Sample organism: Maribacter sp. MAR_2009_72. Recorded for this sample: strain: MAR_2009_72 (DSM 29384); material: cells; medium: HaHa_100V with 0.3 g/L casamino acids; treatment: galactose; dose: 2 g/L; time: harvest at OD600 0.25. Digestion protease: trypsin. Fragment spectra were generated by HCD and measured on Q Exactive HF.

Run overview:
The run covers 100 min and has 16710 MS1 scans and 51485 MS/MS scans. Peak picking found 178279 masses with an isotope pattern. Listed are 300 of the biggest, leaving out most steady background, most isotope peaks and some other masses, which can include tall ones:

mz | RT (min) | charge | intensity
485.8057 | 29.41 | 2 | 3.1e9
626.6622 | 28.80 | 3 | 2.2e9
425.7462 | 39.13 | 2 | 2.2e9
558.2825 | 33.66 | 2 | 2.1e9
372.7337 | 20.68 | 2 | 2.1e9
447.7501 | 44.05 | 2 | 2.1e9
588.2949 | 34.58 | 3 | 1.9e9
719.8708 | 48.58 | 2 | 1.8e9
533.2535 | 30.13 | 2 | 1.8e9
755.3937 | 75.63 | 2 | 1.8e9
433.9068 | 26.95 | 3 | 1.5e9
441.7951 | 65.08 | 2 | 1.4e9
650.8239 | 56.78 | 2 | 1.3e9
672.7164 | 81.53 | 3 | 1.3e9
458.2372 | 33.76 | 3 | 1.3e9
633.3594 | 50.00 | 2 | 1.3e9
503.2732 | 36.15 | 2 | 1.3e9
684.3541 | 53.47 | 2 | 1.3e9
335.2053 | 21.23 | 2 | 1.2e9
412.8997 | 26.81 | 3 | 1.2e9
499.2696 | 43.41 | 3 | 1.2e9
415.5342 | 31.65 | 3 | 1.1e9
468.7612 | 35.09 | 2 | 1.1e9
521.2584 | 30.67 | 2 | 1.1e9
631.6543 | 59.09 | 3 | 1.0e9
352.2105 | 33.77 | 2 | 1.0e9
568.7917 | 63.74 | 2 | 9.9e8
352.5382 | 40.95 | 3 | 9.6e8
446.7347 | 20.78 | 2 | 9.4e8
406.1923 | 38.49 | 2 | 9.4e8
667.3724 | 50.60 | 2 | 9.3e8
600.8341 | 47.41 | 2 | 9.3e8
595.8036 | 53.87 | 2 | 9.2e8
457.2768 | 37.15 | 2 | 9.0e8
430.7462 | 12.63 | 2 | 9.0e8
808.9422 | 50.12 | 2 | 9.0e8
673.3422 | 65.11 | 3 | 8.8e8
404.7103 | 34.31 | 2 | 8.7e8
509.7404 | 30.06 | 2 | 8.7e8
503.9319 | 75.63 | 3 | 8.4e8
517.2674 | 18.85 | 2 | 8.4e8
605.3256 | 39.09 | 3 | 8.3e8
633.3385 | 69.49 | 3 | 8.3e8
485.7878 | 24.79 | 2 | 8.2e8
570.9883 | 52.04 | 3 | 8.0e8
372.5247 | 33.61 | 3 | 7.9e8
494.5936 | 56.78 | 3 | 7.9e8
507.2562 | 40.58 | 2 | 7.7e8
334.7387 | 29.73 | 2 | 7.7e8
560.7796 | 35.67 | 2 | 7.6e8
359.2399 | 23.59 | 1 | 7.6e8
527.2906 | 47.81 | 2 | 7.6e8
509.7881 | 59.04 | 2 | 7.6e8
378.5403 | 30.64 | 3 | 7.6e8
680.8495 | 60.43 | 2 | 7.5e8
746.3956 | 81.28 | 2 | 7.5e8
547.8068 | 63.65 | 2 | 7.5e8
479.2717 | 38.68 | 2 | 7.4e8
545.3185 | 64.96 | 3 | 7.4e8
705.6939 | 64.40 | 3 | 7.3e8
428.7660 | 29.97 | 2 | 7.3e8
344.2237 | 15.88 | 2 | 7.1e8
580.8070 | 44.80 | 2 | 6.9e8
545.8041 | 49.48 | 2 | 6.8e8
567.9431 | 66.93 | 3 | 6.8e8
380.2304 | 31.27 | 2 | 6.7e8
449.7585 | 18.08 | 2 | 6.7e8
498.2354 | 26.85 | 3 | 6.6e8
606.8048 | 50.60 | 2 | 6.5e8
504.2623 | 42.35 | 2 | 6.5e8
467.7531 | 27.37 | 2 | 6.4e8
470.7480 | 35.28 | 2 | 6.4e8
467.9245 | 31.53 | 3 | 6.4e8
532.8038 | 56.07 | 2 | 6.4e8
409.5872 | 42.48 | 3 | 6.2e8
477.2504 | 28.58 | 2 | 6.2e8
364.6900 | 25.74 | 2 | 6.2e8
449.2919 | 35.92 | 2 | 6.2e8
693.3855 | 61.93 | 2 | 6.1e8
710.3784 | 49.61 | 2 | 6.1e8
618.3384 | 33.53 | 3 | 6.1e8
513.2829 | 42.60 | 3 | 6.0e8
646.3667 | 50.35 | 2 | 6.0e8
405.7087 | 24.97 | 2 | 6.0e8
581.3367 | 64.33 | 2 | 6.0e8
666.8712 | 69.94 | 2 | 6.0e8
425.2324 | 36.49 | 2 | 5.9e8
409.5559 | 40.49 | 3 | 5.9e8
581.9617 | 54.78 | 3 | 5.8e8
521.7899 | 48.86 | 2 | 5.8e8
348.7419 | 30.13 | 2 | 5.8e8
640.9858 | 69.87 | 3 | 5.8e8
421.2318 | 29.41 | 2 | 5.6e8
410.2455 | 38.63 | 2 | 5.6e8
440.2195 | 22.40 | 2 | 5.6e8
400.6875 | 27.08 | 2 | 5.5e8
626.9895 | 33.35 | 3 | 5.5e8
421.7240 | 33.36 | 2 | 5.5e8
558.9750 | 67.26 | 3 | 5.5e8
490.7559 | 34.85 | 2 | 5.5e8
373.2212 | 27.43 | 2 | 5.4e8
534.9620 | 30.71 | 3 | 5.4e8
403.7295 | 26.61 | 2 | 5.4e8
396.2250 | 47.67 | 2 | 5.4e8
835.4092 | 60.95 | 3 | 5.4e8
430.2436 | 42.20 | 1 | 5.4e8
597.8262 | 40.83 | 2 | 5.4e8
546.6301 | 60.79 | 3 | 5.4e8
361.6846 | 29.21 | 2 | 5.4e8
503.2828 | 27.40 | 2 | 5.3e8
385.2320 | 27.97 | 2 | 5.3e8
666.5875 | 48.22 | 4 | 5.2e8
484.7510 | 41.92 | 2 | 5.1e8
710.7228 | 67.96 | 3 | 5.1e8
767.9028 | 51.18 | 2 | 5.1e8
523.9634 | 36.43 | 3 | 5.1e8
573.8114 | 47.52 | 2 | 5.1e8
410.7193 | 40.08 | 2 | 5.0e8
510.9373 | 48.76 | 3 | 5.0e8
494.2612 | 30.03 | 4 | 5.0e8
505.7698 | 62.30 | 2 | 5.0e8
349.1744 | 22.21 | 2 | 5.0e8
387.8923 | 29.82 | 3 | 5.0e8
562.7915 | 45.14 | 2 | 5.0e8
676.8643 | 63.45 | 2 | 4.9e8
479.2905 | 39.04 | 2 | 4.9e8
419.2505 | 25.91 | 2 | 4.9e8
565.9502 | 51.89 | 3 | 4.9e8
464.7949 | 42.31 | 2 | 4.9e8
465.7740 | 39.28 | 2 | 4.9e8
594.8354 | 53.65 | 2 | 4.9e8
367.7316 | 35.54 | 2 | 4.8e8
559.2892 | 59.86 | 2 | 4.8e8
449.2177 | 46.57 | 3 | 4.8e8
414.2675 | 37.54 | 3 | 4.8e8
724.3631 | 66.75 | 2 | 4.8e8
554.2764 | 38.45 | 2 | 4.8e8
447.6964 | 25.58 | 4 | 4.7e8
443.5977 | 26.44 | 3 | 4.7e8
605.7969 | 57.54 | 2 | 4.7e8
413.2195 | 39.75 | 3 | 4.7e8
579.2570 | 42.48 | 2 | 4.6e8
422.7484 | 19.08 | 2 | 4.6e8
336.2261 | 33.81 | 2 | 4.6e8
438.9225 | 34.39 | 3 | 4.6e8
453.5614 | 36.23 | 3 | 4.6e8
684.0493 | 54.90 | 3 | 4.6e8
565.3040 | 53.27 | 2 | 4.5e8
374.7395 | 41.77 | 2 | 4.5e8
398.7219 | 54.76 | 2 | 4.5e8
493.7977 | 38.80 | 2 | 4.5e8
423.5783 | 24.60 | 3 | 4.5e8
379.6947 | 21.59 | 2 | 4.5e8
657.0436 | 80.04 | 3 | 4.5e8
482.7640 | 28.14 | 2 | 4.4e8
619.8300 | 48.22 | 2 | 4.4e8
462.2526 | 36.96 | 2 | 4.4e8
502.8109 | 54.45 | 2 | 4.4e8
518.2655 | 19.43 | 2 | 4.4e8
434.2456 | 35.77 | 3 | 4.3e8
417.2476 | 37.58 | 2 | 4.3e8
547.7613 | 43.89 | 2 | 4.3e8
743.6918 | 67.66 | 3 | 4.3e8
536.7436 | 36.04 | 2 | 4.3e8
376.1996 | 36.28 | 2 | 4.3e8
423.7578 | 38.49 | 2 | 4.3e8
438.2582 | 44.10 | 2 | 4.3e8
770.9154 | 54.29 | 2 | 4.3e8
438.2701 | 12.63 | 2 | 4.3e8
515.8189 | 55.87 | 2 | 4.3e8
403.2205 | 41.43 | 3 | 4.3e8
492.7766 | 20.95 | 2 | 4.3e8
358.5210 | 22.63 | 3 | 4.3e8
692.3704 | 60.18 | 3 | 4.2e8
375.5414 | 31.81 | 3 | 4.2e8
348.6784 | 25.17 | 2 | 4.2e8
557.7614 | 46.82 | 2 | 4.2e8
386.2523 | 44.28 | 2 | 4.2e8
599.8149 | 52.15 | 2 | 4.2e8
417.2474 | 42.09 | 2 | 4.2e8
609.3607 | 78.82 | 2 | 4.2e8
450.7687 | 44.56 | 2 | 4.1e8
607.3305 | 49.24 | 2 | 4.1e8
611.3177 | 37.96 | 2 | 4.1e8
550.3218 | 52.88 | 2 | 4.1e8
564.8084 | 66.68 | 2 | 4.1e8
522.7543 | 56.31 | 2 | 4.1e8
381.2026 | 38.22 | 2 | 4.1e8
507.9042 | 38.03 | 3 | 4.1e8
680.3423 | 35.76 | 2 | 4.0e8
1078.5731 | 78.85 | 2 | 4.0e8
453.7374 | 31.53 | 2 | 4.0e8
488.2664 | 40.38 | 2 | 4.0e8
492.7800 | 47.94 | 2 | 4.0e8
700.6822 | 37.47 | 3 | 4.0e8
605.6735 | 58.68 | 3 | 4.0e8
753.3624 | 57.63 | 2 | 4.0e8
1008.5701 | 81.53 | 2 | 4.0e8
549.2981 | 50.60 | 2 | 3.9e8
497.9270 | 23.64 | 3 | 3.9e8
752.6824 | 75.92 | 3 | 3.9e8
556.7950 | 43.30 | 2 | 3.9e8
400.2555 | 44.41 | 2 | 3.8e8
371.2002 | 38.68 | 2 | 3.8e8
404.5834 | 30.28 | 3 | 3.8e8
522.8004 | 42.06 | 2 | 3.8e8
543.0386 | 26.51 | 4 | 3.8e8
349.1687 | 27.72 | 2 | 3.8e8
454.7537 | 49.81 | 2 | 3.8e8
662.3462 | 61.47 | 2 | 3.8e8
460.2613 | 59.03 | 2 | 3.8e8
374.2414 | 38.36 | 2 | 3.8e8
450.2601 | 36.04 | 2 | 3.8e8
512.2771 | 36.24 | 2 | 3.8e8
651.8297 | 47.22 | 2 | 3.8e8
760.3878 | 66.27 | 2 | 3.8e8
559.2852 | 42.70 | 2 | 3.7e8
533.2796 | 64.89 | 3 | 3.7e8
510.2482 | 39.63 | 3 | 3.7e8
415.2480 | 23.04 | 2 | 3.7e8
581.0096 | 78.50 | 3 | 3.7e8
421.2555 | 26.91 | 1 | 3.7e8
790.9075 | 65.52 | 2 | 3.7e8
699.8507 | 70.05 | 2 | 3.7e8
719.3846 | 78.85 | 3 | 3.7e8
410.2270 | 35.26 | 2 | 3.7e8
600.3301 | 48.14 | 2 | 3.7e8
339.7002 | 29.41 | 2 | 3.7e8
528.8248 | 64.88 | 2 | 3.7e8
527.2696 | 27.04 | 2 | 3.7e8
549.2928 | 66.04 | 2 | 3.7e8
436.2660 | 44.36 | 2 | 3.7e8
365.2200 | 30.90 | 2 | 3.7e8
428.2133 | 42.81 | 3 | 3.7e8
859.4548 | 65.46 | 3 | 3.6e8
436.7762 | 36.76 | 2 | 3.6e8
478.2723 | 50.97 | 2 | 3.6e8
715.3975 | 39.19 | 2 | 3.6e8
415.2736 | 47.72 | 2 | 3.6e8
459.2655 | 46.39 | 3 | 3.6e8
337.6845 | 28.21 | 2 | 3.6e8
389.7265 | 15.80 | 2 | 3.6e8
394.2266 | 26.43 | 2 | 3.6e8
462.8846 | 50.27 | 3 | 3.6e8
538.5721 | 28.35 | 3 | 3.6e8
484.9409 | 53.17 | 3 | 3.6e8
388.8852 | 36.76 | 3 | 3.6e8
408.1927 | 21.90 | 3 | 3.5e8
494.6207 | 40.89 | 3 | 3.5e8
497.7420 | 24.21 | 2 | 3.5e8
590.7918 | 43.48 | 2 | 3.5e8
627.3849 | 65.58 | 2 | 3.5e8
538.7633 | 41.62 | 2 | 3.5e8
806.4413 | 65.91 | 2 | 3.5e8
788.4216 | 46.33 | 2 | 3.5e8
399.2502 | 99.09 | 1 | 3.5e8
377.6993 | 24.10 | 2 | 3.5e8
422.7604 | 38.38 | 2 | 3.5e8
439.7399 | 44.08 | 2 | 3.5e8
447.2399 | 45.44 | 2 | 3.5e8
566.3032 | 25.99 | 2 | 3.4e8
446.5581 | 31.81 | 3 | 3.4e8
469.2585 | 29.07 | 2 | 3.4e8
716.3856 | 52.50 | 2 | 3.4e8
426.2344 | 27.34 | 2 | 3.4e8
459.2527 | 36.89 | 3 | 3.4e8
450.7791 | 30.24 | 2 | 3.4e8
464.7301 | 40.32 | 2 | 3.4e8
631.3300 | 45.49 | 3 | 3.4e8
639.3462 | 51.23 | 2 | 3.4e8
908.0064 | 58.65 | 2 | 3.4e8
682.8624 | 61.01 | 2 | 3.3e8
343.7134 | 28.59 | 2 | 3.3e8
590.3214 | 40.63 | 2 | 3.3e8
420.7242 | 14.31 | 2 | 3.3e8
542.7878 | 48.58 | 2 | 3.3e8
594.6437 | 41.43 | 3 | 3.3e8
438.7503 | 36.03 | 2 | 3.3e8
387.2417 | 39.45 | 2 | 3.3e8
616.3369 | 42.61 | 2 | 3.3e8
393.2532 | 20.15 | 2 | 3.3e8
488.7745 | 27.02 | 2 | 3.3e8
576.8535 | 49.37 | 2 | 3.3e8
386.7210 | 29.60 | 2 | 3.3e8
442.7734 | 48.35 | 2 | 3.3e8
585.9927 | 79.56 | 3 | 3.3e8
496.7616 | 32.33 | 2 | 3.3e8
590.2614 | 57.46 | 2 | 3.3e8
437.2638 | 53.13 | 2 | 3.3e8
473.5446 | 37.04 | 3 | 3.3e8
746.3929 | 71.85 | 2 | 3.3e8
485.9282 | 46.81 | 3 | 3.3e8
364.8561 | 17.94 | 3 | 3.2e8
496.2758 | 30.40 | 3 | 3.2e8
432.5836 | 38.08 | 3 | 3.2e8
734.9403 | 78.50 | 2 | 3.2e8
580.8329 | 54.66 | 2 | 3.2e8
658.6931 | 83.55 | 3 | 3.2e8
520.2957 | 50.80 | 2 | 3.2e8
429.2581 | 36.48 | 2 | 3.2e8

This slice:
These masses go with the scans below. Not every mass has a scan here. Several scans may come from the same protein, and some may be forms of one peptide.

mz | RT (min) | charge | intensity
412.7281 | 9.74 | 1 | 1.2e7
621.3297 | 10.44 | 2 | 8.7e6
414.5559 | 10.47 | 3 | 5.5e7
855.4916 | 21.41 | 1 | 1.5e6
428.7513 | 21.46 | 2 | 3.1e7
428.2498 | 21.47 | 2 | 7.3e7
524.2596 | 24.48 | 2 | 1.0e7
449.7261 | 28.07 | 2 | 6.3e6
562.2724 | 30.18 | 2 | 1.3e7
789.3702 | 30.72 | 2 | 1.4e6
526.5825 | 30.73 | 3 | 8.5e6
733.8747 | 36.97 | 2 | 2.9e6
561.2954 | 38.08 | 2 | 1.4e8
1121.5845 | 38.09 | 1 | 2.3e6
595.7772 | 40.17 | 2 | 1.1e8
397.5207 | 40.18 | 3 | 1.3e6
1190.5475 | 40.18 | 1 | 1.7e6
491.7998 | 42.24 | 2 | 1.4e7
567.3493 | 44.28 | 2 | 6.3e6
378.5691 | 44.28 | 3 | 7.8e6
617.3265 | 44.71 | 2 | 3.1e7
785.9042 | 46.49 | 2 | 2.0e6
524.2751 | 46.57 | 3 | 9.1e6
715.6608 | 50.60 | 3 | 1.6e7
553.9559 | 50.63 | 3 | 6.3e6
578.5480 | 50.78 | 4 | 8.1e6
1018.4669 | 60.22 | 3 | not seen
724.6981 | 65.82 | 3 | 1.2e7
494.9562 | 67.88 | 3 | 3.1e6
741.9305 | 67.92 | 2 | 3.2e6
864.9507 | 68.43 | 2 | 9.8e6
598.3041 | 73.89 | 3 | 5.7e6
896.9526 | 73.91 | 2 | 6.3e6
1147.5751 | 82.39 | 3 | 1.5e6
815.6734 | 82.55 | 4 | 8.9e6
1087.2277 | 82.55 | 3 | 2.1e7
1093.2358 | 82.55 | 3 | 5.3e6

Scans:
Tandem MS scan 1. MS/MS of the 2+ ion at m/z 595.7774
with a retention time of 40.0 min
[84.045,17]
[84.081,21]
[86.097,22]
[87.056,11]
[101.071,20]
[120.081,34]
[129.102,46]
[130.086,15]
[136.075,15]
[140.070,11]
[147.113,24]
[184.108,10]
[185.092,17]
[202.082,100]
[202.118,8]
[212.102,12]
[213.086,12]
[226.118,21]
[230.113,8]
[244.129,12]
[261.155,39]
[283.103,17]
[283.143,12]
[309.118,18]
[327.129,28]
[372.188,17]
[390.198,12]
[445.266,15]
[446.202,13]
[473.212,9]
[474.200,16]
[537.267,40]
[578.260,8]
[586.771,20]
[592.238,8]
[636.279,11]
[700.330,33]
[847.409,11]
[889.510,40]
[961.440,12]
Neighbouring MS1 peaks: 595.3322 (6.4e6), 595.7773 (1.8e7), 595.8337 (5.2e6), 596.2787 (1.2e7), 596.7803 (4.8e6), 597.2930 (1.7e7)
Best candidate: QTNFYFENK (prob. 99%)
Labelled peaks: y1 = 147.113 | y2 = 261.155 | y3 = 390.198 | y4 = 537.267 | y5 = 700.330 | y7 = 961.440 | b2 = 230.113 | y1-H2O = 129.102 | y1-NH3 = 130.086 | y2-NH3 = 244.129 | y3-H2O = 372.188 | b2-H2O = 212.102 | b2-NH3 = 213.086 | b3-NH3 = 327.129 | b4-H2O = 473.212 | b4-NH3 = 474.200 | b5-H2O = 636.279 | a1 = 101.071 | a2 = 202.118 | precursor-H2O++ = 586.771 | imm E-H2O = 84.045 | imm K-NH3 = 84.081 | imm N = 87.056 | imm F = 120.081 | imm Y = 136.075

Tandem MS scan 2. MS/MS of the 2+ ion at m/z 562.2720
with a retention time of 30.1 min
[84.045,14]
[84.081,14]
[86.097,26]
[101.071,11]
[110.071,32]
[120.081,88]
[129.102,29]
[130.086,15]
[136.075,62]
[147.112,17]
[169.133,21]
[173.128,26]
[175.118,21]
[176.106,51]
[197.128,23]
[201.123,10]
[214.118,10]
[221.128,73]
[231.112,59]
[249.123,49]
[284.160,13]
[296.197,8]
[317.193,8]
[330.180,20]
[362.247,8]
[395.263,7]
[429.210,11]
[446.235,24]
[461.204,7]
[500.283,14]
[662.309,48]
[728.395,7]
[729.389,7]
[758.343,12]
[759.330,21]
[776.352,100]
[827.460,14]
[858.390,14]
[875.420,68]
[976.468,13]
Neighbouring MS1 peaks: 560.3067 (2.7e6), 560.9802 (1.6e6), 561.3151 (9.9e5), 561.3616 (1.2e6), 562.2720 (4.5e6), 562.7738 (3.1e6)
Best candidate: FTVNTDEAAR (prob. 99%)
Labelled peaks: y1 = 175.118 | y3 = 317.193 | y4 = 446.235 | y6 = 662.309 | y7 = 776.352 | y8 = 875.420 | y9 = 976.468 | b2 = 249.123 | y4-NH3 = 429.210 | y7-H2O = 758.343 | y7-NH3 = 759.330 | y8-NH3 = 858.390 | b2-H2O = 231.112 | b3-H2O = 330.180 | a2 = 221.128 | int(TV-CO) = 173.128 | int(TV) = 201.123 | int(VN) = 214.118 | imm E-H2O = 84.045 | imm F = 120.081

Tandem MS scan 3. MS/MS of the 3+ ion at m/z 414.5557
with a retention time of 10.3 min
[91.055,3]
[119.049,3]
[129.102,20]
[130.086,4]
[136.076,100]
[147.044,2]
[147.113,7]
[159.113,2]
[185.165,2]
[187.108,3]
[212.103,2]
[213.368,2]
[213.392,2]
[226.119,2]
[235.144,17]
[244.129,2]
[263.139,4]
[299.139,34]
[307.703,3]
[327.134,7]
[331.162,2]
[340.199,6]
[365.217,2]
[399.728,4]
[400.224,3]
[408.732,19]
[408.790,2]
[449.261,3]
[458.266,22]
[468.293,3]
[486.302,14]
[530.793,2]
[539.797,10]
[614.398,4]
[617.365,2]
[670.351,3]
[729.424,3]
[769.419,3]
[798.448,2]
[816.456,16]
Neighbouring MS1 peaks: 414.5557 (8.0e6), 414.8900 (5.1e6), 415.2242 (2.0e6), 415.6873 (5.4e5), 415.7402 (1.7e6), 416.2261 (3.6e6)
Best candidate: YYVSDKPNKK (prob. 99%)
Labelled peaks: y1 = 147.113 | y4 = 486.302 | y5 = 614.398 | y5++ = 307.703 | y6 = 729.424 | y6++ = 365.217 | y7 = 816.456 | y7++ = 408.732 | y8++ = 458.266 | y9++ = 539.797 | b2 = 327.134 | y1-H2O = 129.102 | y1-NH3 = 130.086 | y4-H2O = 468.293 | y4-NH3++ = 235.144 | y7-H2O = 798.448 | y7-H2O++ = 399.728 | y8-H2O++ = 449.261 | y9-H2O++ = 530.793 | a2 = 299.139 | int(VS-CO) = 159.113 | int(VS) = 187.108 | int(PN) = 212.103 | int(DK) = 244.129 | int(YV) = 263.139 | int(SDK) = 331.162 | int(KPN) = 340.199 | imm Y = 136.076

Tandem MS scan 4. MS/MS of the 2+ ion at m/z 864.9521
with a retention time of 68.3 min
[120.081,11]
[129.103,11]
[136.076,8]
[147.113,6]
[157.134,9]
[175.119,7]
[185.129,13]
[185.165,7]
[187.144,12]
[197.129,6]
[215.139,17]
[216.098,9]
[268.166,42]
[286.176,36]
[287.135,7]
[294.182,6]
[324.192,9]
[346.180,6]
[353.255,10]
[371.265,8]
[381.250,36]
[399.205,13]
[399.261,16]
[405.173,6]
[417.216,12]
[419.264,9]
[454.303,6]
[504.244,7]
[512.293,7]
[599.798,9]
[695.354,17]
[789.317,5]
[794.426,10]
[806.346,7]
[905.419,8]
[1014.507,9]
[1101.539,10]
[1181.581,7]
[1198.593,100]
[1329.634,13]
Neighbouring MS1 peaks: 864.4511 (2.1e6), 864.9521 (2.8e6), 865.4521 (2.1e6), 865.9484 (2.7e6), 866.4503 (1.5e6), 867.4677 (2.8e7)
Best candidate: ALTLMPSGYVGNMVFK isolated at M+1 (prob. 99%)
Labelled peaks: y1 = 147.113 | y2 = 294.182 | y6 = 695.354 | y7 = 794.426 | y9 = 1014.507 | y10 = 1101.539 | y11 = 1198.593 | y11++ = 599.798 | y12 = 1329.634 | b2 = 185.129 | b3 = 286.176 | b4 = 399.261 | y1-H2O = 129.103 | b3-H2O = 268.166 | b4-H2O = 381.250 | b5-H2O = 512.293 | a2 = 157.134 | a4 = 371.265 | int(LT-CO) = 187.144 | int(LT-H2O) = 197.129 | int(LT) = 215.139 | int(TLM) = 346.180 | int(PSGYV) = 504.244 | imm F = 120.081 | imm Y = 136.076

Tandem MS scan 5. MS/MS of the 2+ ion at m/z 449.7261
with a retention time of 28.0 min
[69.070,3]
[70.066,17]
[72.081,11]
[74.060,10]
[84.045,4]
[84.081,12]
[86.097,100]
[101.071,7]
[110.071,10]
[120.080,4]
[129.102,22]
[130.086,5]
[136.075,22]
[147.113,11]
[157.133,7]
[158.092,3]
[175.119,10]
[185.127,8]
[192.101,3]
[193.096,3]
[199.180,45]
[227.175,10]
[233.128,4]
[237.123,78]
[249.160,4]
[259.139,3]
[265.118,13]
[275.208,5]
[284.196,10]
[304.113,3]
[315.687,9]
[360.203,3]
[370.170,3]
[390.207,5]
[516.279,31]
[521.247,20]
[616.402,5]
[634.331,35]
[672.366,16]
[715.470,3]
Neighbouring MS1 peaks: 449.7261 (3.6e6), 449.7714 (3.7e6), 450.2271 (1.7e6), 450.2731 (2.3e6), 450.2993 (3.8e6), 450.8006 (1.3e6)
Best candidate: TYLMNTR (prob. 65%); alternatively anything else (prob. 35%)
Labelled peaks: y1 = 175.119 | y3 = 390.207 | y4 = 521.247 | y5 = 634.331 | b2 = 265.118 | y1-NH3 = 158.092 | y2-NH3 = 259.139 | a1 = 74.060 | a2 = 237.123 | imm L/I = 86.097 | imm Y = 136.075

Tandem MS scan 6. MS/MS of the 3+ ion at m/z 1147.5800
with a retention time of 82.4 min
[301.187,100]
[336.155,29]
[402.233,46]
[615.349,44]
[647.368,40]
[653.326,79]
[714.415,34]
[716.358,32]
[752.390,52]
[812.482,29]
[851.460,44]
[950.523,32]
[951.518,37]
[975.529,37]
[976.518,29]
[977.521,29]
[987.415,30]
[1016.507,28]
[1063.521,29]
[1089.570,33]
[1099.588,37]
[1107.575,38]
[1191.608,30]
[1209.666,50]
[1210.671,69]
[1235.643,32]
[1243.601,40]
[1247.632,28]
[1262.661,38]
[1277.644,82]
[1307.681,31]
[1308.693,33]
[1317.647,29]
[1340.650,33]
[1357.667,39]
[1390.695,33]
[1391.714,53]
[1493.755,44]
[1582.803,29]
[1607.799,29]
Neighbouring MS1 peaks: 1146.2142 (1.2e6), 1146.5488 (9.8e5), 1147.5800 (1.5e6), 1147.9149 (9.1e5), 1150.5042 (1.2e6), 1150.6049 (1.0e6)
Best candidate: EAGFHPLEIIQSATLN(+0.98)GAEALGMDDVIGSVSIGK (prob. 45%); alternatively anything else (prob. 55%)
Labelled peaks: y7 = 647.368 | y11 = 1089.570 | b10 = 1107.575 | b11 = 1235.643 | b12-NH3++ = 653.326

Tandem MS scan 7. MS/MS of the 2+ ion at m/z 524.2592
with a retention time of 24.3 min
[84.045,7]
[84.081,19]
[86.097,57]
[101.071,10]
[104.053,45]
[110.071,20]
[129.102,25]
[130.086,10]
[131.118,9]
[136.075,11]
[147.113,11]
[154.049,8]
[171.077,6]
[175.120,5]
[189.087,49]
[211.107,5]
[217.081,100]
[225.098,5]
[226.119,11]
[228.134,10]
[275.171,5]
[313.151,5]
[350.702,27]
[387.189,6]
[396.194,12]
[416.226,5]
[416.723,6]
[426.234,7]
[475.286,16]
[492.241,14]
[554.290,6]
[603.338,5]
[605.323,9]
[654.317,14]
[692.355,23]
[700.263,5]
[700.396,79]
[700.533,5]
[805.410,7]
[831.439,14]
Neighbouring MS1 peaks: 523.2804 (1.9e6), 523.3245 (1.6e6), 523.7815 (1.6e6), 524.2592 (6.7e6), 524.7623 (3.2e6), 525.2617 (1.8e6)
Best candidate: SEMPQSLQK (prob. 99%)
Labelled peaks: y1 = 147.113 | y2 = 275.171 | y4 = 475.286 | y6 = 700.396 | y6++ = 350.702 | y7 = 831.439 | y7++ = 416.226 | b2 = 217.081 | y1-H2O = 129.102 | y1-NH3 = 130.086 | a2 = 189.087 | int(PQ) = 226.119 | int(PQS) = 313.151 | int(PQSL) = 426.234 | int(PQSLQ) = 554.290 | imm E-H2O = 84.045 | imm K-NH3 = 84.081 | imm L/I = 86.097 | imm Q = 101.071 | imm M = 104.053

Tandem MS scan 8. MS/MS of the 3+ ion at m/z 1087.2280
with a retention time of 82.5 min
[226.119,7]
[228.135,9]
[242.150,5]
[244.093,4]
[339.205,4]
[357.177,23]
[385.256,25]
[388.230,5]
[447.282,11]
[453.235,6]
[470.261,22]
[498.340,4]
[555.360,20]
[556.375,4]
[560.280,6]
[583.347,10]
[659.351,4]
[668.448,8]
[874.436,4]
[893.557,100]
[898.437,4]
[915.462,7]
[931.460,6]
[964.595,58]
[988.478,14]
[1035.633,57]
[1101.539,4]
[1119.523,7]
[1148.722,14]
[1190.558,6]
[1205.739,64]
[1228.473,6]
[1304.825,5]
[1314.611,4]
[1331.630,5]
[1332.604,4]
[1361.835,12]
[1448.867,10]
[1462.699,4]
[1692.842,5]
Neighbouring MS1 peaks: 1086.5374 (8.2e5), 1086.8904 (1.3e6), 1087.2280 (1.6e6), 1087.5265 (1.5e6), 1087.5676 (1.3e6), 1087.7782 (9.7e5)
Best candidate: LNELISNMWETMYNASGVGLAAPQIGLPIR isolated at M+1 (prob. 95%)
Labelled peaks: y3 = 385.256 | y4 = 498.340 | y5 = 555.360 | y6 = 668.448 | y8 = 893.557 | y8++ = 447.282 | y9 = 964.595 | y10 = 1035.633 | y11 = 1148.722 | y12 = 1205.739 | y14 = 1361.835 | y15 = 1448.867 | b2 = 228.135 | b3 = 357.177 | b4 = 470.261 | b5 = 583.347 | b8 = 915.462 | b9 = 1101.539 | b11 = 1331.630 | b4-NH3 = 453.235 | b8-NH3 = 898.437 | b11-NH3 = 1314.611 | int(PQ) = 226.119 | int(QI) = 242.150 | int(NE) = 244.093 | int(PQI) = 339.205

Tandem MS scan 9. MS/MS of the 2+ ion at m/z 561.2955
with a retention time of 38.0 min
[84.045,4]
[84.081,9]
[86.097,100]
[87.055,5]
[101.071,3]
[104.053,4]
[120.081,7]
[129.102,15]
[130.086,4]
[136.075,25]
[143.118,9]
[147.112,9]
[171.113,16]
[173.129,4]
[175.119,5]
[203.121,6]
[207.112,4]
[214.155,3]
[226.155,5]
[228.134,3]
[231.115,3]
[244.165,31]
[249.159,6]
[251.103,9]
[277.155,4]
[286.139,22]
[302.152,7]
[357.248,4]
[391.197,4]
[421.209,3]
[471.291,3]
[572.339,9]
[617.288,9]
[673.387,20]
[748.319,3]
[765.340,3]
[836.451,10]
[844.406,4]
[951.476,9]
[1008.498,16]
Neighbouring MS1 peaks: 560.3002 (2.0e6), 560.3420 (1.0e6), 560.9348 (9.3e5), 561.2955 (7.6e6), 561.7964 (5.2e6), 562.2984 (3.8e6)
Best candidate: LGDYTTNLPK (prob. 99%)
Labelled peaks: y1 = 147.112 | y2 = 244.165 | y3 = 357.248 | y4 = 471.291 | y5 = 572.339 | y6 = 673.387 | y7 = 836.451 | y8 = 951.476 | y9 = 1008.498 | b2 = 171.113 | b3 = 286.139 | b7 = 765.340 | y1-H2O = 129.102 | y1-NH3 = 130.086 | y2-H2O = 226.155 | b7-NH3 = 748.319 | a2 = 143.118 | int(NL) = 228.134 | imm K-NH3 = 84.081 | imm L/I = 86.097 | imm N = 87.055 | imm Y = 136.075

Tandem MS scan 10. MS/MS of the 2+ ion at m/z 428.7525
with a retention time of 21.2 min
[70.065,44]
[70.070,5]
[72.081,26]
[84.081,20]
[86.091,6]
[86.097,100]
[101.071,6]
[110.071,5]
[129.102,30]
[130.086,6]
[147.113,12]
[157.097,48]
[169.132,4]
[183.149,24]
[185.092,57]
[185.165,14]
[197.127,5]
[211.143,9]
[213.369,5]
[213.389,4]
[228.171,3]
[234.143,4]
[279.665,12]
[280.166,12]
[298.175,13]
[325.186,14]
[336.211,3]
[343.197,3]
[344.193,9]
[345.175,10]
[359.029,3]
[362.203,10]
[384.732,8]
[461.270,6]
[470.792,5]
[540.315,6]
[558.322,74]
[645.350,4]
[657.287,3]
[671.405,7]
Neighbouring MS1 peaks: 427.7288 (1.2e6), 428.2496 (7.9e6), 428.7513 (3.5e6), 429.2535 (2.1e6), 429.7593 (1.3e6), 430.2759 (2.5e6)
Best candidate: SPLPVQSK isolated at M+1 (prob. 99%)
Labelled peaks: y1 = 147.113 | y2 = 234.143 | y3 = 362.203 | y4 = 461.270 | y5 = 558.322 | y5++ = 279.665 | y6 = 671.405 | y7++ = 384.732 | b2 = 185.092 | b3 = 298.175 | y1-H2O = 129.102 | y1-NH3 = 130.086 | y3-H2O = 344.193 | y3-NH3 = 345.175 | y5-H2O = 540.315 | b3-H2O = 280.166 | a2 = 157.097 | int(PV-CO) = 169.132 | int(PL-CO) = 183.149 | int(PV) = 197.127 | int(PL) = 211.143 | int(PVQ) = 325.186 | imm P = 70.065 | imm V = 72.081 | imm K-NH3 = 84.081 | imm L/I = 86.097 | imm Q = 101.071

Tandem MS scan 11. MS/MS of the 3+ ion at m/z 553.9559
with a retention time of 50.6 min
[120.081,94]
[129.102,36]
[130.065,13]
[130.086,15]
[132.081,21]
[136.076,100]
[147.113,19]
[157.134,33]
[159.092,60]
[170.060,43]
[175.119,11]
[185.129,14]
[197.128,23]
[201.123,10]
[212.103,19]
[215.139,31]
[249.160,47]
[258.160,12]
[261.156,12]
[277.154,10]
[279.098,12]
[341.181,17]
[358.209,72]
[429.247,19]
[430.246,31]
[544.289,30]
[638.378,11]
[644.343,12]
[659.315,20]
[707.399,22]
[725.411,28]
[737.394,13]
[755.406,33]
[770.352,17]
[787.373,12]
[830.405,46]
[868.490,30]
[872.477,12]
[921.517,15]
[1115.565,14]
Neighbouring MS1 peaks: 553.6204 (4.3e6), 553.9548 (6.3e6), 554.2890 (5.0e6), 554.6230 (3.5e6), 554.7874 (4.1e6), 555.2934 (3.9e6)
Best candidate: WVRPVSFQDWPNK isolated at M+1 (prob. 99%)
Labelled peaks: y1 = 147.113 | y2 = 261.156 | y3 = 358.209 | y4 = 544.289 | y5 = 659.315 | y6 = 787.373 | b5 = 638.378 | b6 = 725.411 | b7 = 872.477 | b9 = 1115.565 | y1-H2O = 129.102 | y1-NH3 = 130.086 | y3-NH3 = 341.181 | y6-NH3 = 770.352 | b6-H2O = 707.399 | a2 = 258.160 | int(PV) = 197.128 | int(PN) = 212.103 | imm F = 120.081 | imm W = 159.092

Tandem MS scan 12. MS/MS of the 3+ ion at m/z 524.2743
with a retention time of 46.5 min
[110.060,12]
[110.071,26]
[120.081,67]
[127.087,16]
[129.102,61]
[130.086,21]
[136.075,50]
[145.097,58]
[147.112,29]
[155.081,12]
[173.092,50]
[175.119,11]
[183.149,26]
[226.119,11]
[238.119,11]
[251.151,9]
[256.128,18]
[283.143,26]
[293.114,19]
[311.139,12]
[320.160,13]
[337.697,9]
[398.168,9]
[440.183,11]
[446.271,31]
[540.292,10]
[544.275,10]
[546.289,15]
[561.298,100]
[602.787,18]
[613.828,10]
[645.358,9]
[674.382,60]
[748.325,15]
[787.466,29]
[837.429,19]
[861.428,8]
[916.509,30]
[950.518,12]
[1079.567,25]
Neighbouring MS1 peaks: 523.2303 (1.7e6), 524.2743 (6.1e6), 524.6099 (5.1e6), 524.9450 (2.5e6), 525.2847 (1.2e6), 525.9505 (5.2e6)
Best candidate: ATTAFYEIIN(+0.98)GNKK (prob. 98%)
Labelled peaks: y1 = 147.112 | y4 = 446.271 | y5 = 561.298 | y6 = 674.382 | y6++ = 337.697 | y7 = 787.466 | y8 = 916.509 | y9 = 1079.567 | y9++ = 540.292 | y10++ = 613.828 | b2 = 173.092 | y1-H2O = 129.102 | y1-NH3 = 130.086 | y5-NH3 = 544.275 | b2-H2O = 155.081 | b3-H2O = 256.128 | a2 = 145.097 | int(FY-CO) = 283.143 | int(YE) = 293.114 | int(FY) = 311.139 | int(TAF) = 320.160 | int(FYE) = 440.183 | imm F = 120.081 | imm Y = 136.075

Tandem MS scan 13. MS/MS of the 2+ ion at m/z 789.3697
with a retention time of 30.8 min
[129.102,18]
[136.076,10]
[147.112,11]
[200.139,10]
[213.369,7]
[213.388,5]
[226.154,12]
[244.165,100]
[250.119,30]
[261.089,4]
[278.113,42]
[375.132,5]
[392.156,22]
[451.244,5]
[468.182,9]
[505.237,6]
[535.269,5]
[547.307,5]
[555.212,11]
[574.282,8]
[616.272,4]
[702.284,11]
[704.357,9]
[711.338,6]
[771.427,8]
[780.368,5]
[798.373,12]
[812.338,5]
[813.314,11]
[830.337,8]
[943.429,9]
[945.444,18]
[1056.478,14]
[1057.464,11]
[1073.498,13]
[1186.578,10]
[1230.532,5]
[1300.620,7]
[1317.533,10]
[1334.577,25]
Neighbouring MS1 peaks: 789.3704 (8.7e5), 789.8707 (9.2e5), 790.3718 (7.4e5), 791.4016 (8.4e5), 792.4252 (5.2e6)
Best candidate: NYNIQFSHSQDPK (prob. 99%)
Labelled peaks: y1 = 147.112 | y2 = 244.165 | y5 = 574.282 | y6 = 711.338 | y7 = 798.373 | y8 = 945.444 | y9 = 1073.498 | y10 = 1186.578 | y11 = 1300.620 | b2 = 278.113 | b3 = 392.156 | b4 = 505.237 | b6 = 780.368 | b11 = 1334.577 | y1-H2O = 129.102 | y2-H2O = 226.154 | y9-NH3 = 1056.478 | b2-NH3 = 261.089 | b3-NH3 = 375.132 | b5-NH3 = 616.272 | b11-NH3 = 1317.533 | a2 = 250.119 | int(HSQD) = 468.182 | imm Y = 136.076

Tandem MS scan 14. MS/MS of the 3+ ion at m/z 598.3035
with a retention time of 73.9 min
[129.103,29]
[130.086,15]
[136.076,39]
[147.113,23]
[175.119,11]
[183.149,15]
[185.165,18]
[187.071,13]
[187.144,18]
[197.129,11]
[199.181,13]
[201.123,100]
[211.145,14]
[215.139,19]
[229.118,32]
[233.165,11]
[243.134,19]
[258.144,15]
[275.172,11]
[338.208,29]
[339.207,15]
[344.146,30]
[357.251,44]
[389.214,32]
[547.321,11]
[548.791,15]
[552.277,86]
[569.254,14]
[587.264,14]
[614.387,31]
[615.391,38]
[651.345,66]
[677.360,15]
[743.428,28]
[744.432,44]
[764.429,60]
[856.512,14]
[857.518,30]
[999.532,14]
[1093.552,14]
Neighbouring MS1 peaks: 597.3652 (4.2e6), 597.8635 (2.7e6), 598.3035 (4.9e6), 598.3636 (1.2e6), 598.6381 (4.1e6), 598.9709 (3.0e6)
Best candidate: DLDAATLDDVLVYNQK (prob. 99%)
Labelled peaks: y1 = 147.113 | y2 = 275.172 | y3 = 389.214 | y4 = 552.277 | y5 = 651.345 | y6 = 764.429 | y9 = 1093.552 | b2 = 229.118 | b3 = 344.146 | b6 = 587.264 | y1-H2O = 129.103 | y1-NH3 = 130.086 | y2-NH3 = 258.144 | b6-H2O = 569.254 | a2 = 201.123 | int(DA) = 187.071 | int(TL-CO) = 187.144 | int(TL-H2O) = 197.129 | int(TL) = 215.139 | imm Y = 136.076

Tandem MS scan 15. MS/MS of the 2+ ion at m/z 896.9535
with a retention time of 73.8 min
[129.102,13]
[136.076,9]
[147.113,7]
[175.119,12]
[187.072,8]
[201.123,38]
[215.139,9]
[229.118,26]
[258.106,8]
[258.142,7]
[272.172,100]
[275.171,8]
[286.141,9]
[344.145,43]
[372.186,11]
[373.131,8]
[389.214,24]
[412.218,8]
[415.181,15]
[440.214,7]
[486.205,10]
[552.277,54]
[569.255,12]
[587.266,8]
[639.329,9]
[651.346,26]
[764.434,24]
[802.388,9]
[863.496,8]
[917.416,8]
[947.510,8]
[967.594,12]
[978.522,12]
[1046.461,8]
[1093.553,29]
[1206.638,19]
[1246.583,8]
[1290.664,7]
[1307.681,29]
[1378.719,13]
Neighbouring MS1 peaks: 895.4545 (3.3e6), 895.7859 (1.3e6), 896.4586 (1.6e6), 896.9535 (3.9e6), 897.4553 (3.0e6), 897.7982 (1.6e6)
Same neutral mass as scan 14, at another charge and at about the same time. The peaks in common include that scan's b6, y1, y2, y3, y4, y5, y6 and y9.
Best candidate: DLDAATLDDVLVYNQK (prob. 99%)
Labelled peaks: y1 = 147.113 | y2 = 275.171 | y3 = 389.214 | y4 = 552.277 | y5 = 651.346 | y6 = 764.434 | y7 = 863.496 | y8 = 978.522 | y9 = 1093.553 | y10 = 1206.638 | y11 = 1307.681 | y12 = 1378.719 | b2 = 229.118 | b3 = 344.145 | b4 = 415.181 | b6 = 587.266 | y1-H2O = 129.102 | y2-NH3 = 258.142 | y3-NH3 = 372.186 | y11-NH3 = 1290.664 | b6-H2O = 569.255 | a2 = 201.123 | int(DA) = 187.072 | int(TL) = 215.139 | int(DAA) = 258.106 | imm Y = 136.076

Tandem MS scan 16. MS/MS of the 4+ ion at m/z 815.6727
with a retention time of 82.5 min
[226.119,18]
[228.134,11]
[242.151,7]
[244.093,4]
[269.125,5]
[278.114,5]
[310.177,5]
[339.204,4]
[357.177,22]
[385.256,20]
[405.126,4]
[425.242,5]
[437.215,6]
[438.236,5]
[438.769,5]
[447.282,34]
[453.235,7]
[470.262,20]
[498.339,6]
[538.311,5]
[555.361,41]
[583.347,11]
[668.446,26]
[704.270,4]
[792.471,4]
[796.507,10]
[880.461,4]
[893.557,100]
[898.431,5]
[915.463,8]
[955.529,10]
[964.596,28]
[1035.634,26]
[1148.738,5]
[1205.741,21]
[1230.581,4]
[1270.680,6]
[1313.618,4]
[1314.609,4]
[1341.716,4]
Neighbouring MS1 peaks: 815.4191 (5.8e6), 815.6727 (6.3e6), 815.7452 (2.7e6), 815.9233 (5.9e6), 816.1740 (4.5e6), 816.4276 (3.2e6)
Best candidate: LNELISNMWETMYNASGVGLAAPQIGLPIR isolated at M+1 (prob. 95%)
Labelled peaks: y3 = 385.256 | y4 = 498.339 | y5 = 555.361 | y6 = 668.446 | y7 = 796.507 | y8 = 893.557 | y8++ = 447.282 | y9 = 964.596 | y10 = 1035.634 | y12 = 1205.741 | b2 = 228.134 | b3 = 357.177 | b4 = 470.262 | b5 = 583.347 | b8 = 915.463 | b10 = 1230.581 | y8-NH3++ = 438.769 | y19-H2O++ = 955.529 | b4-NH3 = 453.235 | b8-NH3 = 898.431 | b11-H2O = 1313.618 | b11-NH3 = 1314.609 | int(PQ) = 226.119 | int(QI) = 242.151 | int(NE) = 244.093 | int(YN) = 278.114 | int(PQI) = 339.204

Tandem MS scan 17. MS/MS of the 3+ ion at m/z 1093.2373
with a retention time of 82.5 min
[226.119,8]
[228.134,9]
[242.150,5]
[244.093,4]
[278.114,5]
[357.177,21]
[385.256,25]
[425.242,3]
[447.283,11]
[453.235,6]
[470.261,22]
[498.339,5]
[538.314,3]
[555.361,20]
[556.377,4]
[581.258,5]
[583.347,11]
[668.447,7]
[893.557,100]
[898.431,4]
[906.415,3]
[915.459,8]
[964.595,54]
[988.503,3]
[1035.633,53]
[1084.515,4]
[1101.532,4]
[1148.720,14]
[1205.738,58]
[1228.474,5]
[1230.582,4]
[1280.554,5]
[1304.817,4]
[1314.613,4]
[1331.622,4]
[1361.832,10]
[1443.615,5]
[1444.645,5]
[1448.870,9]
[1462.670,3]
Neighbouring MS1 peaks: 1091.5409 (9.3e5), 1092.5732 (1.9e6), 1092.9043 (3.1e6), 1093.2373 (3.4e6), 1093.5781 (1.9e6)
Best candidate: LNELISNMWETM(+15.99)YNASGVGLAAPQIGLPIR isolated at M+3 (prob. 85%); alternatively LNELISNMWETM(+15.99)YN(+0.98)ASGVGLAAPQIGLPIR isolated at M+2 (prob. 5%)
The 1 Da shift has two readings: isotope or deamidation.
Labelled peaks under the best match: y3 = 385.256 | y4 = 498.339 | y5 = 555.361 | y6 = 668.447 | y8 = 893.557 | y8++ = 447.283 | y9 = 964.595 | y10 = 1035.633 | y11 = 1148.720 | y12 = 1205.738 | y13 = 1304.817 | y14 = 1361.832 | y15 = 1448.870 | b2 = 228.134 | b3 = 357.177 | b4 = 470.261 | b5 = 583.347 | b8 = 915.459 | b9 = 1101.532 | b10 = 1230.582 | b11 = 1331.622 | b4-NH3 = 453.235 | b8-NH3 = 898.431 | b9-NH3 = 1084.515 | b11-NH3 = 1314.613 | int(PQ) = 226.119 | int(QI) = 242.150 | int(NE) = 244.093 | int(YN) = 278.114

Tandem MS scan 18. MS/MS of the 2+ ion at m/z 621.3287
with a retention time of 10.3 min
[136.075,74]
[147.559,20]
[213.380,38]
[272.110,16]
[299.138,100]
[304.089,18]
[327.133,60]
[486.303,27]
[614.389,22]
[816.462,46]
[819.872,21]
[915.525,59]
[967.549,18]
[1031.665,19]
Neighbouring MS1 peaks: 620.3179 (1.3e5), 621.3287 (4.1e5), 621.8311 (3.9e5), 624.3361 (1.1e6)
The same neutral mass as scan 3, at another charge and at about the same time. Shared peaks include that scan's b2, y4 and y7.
Best candidate: YYVSDKPNKK (prob. 90%)
Labelled peaks: y4 = 486.303 | y7 = 816.462 | y8 = 915.525 | b2 = 327.133 | a2 = 299.138 | imm Y = 136.075

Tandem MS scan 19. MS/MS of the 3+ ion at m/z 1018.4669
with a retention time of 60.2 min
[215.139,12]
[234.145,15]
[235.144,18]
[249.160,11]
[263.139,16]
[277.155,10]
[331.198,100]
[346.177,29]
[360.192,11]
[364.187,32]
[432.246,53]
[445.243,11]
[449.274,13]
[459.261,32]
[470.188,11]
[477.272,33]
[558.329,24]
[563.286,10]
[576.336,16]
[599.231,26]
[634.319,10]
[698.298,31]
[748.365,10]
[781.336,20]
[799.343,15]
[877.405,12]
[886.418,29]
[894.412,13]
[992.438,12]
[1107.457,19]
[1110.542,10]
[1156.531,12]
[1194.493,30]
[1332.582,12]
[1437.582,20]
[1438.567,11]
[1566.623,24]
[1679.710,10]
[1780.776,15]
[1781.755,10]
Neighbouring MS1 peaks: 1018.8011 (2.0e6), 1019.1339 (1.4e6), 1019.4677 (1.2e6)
Best candidate: VYTIVPENEEVTIEDQSDDENAMTPSK (prob. 99%)
Labelled peaks: y2 = 234.145 | y3 = 331.198 | y4 = 432.246 | y5 = 563.286 | y6 = 634.319 | y7 = 748.365 | y8 = 877.405 | y9 = 992.438 | y10 = 1107.457 | y11 = 1194.493 | y13 = 1437.582 | y14 = 1566.623 | y15 = 1679.710 | b2 = 263.139 | b3 = 364.187 | b4 = 477.272 | b5 = 576.336 | b3-H2O = 346.177 | b4-H2O = 459.261 | b5-H2O = 558.329 | a2 = 235.144 | a4 = 449.274 | int(TI) = 215.139 | int(PENE) = 470.188 | int(PENEE) = 599.231 | int(PENEEV) = 698.298

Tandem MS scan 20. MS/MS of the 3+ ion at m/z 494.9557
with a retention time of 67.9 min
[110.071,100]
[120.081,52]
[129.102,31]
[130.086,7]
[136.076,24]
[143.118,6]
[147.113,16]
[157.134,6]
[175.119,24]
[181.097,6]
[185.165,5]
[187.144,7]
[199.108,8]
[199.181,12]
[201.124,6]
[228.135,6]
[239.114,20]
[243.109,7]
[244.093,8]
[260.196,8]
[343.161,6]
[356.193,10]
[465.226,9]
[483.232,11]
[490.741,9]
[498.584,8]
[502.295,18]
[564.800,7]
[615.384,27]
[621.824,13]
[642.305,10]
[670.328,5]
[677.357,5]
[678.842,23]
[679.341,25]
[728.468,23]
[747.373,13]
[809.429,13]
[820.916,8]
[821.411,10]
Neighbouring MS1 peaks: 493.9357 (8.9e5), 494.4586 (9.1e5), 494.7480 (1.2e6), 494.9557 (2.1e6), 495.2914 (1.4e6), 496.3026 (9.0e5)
Best candidate: INEVN(+0.98)AILLNQLK (prob. 85%); alternatively IN(+0.98)EVNAILLNQLK (prob. 5%)
Same sequence; the site is what is uncertain.
Labelled peaks under the best match: y1 = 147.113 | y2 = 260.196 | y4 = 502.295 | y5 = 615.384 | y6 = 728.468 | b2 = 228.135 | b6 = 642.305 | y1-H2O = 129.102 | y1-NH3 = 130.086

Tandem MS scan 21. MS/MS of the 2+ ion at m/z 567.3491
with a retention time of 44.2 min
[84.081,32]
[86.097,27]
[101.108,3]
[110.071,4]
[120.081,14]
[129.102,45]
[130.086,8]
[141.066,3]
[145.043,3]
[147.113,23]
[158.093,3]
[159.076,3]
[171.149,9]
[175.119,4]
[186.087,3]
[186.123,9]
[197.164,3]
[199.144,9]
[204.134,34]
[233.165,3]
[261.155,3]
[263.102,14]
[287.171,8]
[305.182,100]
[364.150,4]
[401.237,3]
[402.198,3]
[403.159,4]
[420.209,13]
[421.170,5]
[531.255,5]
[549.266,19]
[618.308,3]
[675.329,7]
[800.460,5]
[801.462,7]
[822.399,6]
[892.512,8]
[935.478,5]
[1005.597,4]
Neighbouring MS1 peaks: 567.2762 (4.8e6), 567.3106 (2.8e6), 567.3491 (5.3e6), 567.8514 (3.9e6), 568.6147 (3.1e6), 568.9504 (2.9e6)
Best candidate: KIDYILAAVK (prob. 90%)
Labelled peaks: y1 = 147.113 | y8 = 892.512 | y9 = 1005.597 | y1-H2O = 129.102 | y1-NH3 = 130.086 | b7-NH3 = 800.460 | a1 = 101.108 | imm K-NH3 = 84.081 | imm L/I = 86.097
Apparently also in the isolation window: VVLFGPESTGK (2+), giving b2 = 199.144 | y2 = 204.134 | y3 = 305.182 | y6 = 618.308 | y7 = 675.329 | y8 = 822.399 | y9 = 935.478

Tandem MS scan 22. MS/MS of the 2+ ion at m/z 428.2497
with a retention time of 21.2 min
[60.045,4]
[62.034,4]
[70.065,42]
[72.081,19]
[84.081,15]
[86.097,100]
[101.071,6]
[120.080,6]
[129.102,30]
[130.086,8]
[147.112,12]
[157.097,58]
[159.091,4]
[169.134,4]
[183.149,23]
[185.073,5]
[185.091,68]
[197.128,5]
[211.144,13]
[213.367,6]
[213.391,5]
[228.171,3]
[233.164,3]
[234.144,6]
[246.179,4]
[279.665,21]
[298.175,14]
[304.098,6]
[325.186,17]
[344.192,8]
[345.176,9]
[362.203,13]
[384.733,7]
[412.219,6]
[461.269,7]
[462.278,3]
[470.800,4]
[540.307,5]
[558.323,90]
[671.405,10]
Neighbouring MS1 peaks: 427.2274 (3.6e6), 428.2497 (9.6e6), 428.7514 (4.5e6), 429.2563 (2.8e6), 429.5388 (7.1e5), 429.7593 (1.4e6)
Best candidate: SPLPVQSK (prob. 99%)
Labelled peaks: y1 = 147.112 | y2 = 234.144 | y3 = 362.203 | y4 = 461.269 | y5 = 558.323 | y5++ = 279.665 | y6 = 671.405 | y7++ = 384.733 | b2 = 185.091 | b3 = 298.175 | y1-H2O = 129.102 | y1-NH3 = 130.086 | y3-H2O = 344.192 | y3-NH3 = 345.176 | y5-H2O = 540.307 | a1 = 60.045 | a2 = 157.097 | int(PV-CO) = 169.134 | int(PL-CO) = 183.149 | int(PV) = 197.128 | int(PL) = 211.144 | int(PVQ) = 325.186 | int(PVQS) = 412.219 | imm P = 70.065 | imm V = 72.081 | imm K-NH3 = 84.081 | imm L/I = 86.097 | imm Q = 101.071

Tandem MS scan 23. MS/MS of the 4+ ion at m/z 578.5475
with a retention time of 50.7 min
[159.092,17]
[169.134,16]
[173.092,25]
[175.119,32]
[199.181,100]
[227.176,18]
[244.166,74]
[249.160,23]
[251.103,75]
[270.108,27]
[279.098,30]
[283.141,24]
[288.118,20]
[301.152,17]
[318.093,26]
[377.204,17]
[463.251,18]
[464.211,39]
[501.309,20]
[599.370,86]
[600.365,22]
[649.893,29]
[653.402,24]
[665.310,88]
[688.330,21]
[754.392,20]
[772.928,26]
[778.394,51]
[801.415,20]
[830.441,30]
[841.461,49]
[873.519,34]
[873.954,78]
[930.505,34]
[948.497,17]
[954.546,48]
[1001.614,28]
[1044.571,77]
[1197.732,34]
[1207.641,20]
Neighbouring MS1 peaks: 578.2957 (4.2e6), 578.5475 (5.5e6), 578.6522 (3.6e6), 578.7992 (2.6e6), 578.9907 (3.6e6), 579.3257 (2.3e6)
Best candidate: no peptide assigned
Part of the spectrum fits: KPVSGIAMGLISDASTGK (3+), giving y5 = 463.251 | b7 = 653.402 | y7 = 665.310 | y8 = 778.394 | b9 = 841.461 | y10 = 948.497 | b10 = 954.546

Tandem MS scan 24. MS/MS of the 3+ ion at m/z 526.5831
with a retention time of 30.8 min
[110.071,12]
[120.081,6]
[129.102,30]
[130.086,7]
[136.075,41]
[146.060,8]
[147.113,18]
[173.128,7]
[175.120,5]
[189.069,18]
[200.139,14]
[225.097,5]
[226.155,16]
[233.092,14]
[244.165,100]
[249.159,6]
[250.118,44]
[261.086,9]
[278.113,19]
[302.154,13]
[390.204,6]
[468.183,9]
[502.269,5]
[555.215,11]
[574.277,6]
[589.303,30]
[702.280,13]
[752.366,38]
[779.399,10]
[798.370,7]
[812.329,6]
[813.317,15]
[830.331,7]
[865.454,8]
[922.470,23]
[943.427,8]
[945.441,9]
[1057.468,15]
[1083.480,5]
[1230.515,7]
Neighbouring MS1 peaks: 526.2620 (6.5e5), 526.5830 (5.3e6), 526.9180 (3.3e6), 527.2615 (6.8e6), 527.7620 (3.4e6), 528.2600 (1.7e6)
The same neutral mass as scan 13, at another charge and at about the same time. Recurring here: that scan's b2, y1, y2, y5, y7 and y8.
Best candidate: NYNIQFSHSQDPK (prob. 99%)
Labelled peaks: y1 = 147.113 | y2 = 244.165 | y5 = 574.277 | y7 = 798.370 | y8 = 945.441 | b2 = 278.113 | y1-H2O = 129.102 | y1-NH3 = 130.086 | y2-H2O = 226.155 | b2-NH3 = 261.086 | a2 = 250.118 | int(SH) = 225.097 | int(HSQD) = 468.183 | imm H = 110.071 | imm F = 120.081 | imm Y = 136.075

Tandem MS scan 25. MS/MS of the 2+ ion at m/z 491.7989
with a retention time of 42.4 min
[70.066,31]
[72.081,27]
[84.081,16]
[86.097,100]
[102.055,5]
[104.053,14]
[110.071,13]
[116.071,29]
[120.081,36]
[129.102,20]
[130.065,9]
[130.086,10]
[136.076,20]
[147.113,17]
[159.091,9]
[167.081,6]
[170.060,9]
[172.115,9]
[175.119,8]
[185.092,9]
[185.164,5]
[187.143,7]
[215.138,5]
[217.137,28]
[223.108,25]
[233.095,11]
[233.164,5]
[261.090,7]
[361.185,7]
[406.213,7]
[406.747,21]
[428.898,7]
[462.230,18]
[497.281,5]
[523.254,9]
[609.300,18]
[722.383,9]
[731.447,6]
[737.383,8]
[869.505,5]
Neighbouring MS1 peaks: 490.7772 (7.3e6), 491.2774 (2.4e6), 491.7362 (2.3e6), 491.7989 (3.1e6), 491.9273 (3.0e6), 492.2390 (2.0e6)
Best candidate: IGPEVNIIK (prob. 90%)
Labelled peaks: y1 = 147.113 | y7++ = 406.747 | y8 = 869.505 | y1-H2O = 129.102 | y1-NH3 = 130.086 | imm P = 70.066 | imm V = 72.081 | imm K-NH3 = 84.081 | imm L/I = 86.097 | imm E = 102.055

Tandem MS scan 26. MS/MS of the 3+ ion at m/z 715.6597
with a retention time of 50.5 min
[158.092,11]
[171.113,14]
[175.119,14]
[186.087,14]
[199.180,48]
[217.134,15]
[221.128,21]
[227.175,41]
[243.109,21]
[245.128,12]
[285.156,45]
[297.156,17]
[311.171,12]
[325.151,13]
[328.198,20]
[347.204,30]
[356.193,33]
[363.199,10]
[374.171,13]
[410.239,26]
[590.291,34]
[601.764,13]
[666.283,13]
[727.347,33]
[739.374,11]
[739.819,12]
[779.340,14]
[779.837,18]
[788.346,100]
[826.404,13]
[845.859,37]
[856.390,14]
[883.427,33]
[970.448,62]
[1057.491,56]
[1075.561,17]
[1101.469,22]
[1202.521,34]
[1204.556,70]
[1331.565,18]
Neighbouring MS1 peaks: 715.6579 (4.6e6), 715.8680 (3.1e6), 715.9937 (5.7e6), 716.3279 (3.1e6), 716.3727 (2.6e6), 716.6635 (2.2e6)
Best candidate: LGNAVDPFETMNEHGADATR (prob. 99%)
Labelled peaks: y1 = 175.119 | y3 = 347.204 | y6 = 590.291 | y7 = 727.347 | y8 = 856.390 | y10 = 1101.469 | y11 = 1202.521 | y11++ = 601.764 | y12 = 1331.565 | y12++ = 666.283 | y13++ = 739.819 | y14++ = 788.346 | y15++ = 845.859 | b2 = 171.113 | b3 = 285.156 | b4 = 356.193 | y1-NH3 = 158.092 | y14-H2O++ = 779.340 | y14-NH3++ = 779.837 | a4 = 328.198 | int(NA) = 186.087 | int(PF-CO) = 217.134 | int(GNA) = 243.109 | int(PF) = 245.128 | int(PFE) = 374.171
Apparently also in the isolation window: LLFSSGSYNVTSR (2+), giving b2 = 227.175 | y3 = 363.199 | y6 = 739.374 | y7 = 826.404 | y8 = 883.427 | y10 = 1057.491 | y11 = 1204.556

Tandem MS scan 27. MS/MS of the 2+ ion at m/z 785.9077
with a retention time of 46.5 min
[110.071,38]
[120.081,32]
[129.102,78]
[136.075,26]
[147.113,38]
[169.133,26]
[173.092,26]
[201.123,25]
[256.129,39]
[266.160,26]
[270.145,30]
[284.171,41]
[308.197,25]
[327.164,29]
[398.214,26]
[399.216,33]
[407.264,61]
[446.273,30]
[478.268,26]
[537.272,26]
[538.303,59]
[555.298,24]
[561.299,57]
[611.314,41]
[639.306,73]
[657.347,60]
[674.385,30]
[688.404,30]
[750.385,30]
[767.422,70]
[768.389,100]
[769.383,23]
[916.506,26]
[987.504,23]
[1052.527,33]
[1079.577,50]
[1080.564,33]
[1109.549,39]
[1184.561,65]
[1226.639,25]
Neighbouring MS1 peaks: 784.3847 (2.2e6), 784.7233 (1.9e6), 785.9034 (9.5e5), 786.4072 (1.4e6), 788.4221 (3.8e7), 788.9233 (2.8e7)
Same neutral mass as scan 12, in a different charge state and at about the same time. Recurring here: that scan's b2, y1, y4, y5, y6, y8 and y9.
Best candidate: ATTAFYEIIN(+0.98)GNKK (prob. 98%)
Labelled peaks: y1 = 147.113 | y4 = 446.273 | y5 = 561.299 | y6 = 674.385 | y8 = 916.506 | y9 = 1079.577 | y10 = 1226.639 | y13++ = 750.385 | b2 = 173.092 | y1-H2O = 129.102 | y6-NH3 = 657.347 | b3-H2O = 256.129 | b4-H2O = 327.164 | imm F = 120.081 | imm Y = 136.075

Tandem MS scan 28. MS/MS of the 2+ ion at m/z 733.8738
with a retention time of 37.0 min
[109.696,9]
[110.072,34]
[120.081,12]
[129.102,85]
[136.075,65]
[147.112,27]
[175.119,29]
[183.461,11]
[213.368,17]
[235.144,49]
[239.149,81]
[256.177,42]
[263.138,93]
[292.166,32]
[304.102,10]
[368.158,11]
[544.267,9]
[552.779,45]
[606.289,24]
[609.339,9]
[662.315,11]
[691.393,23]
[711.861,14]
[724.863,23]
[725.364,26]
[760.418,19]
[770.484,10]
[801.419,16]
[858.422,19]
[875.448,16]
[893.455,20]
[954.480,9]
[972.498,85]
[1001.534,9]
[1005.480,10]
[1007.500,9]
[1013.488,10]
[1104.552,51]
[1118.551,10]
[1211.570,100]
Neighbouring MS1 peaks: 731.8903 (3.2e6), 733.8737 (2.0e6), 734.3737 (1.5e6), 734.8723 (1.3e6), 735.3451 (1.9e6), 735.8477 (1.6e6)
Best candidate: VRPTSGMEFISSR (prob. 90%)
Labelled peaks: y1 = 175.119 | y5 = 609.339 | y11 = 1211.570 | y11++ = 606.289 | b2 = 256.177 | b8 = 858.422 | b9 = 1005.480 | b10 = 1118.551 | b2-NH3 = 239.149 | precursor-H2O++ = 724.863 | precursor-NH3++ = 725.364 | imm F = 120.081

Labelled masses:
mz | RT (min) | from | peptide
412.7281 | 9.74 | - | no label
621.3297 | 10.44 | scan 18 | YYVSDKPNKK
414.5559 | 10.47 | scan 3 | YYVSDKPNKK
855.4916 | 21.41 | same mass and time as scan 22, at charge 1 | SPLPVQSK
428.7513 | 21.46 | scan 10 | SPLPVQSK isolated at M+1
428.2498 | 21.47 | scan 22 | SPLPVQSK
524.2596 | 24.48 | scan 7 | SEMPQSLQK
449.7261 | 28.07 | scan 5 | TYLMNTR (uncertain)
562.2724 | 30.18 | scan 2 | FTVNTDEAAR
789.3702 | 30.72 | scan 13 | NYNIQFSHSQDPK
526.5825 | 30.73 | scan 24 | NYNIQFSHSQDPK
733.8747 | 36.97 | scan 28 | VRPTSGMEFISSR
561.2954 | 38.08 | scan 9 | LGDYTTNLPK
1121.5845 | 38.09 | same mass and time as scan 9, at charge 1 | LGDYTTNLPK
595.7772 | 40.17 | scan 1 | QTNFYFENK
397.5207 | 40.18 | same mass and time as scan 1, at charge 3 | QTNFYFENK
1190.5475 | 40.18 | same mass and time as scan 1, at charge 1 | QTNFYFENK
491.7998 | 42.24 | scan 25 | IGPEVNIIK
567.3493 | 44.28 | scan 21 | KIDYILAAVK
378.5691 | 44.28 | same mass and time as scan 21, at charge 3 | KIDYILAAVK
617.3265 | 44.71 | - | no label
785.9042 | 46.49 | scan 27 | ATTAFYEIIN(+0.98)GNKK
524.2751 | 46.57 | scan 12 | ATTAFYEIIN(+0.98)GNKK
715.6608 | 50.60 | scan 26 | LGNAVDPFETMNEHGADATR
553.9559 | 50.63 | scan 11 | WVRPVSFQDWPNK isolated at M+1
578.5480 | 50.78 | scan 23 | no label
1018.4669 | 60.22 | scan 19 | VYTIVPENEEVTIEDQSDDENAMTPSK
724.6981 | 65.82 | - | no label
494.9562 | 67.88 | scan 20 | INEVN(+0.98)AILLNQLK (site uncertain)
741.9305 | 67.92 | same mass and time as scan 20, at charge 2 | INEVN(+0.98)AILLNQLK (site uncertain)
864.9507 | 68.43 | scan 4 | ALTLMPSGYVGNMVFK isolated at M+1
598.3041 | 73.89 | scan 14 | DLDAATLDDVLVYNQK
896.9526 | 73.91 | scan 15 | DLDAATLDDVLVYNQK
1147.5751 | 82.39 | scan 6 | EAGFHPLEIIQSATLN(+0.98)GAEALGMDDVIGSVSIGK (only a guess)
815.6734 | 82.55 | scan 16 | LNELISNMWETMYNASGVGLAAPQIGLPIR isolated at M+1
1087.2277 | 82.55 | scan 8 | LNELISNMWETMYNASGVGLAAPQIGLPIR isolated at M+1
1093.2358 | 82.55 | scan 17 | LNELISNMWETM(+15.99)YNASGVGLAAPQIGLPIR isolated at M+3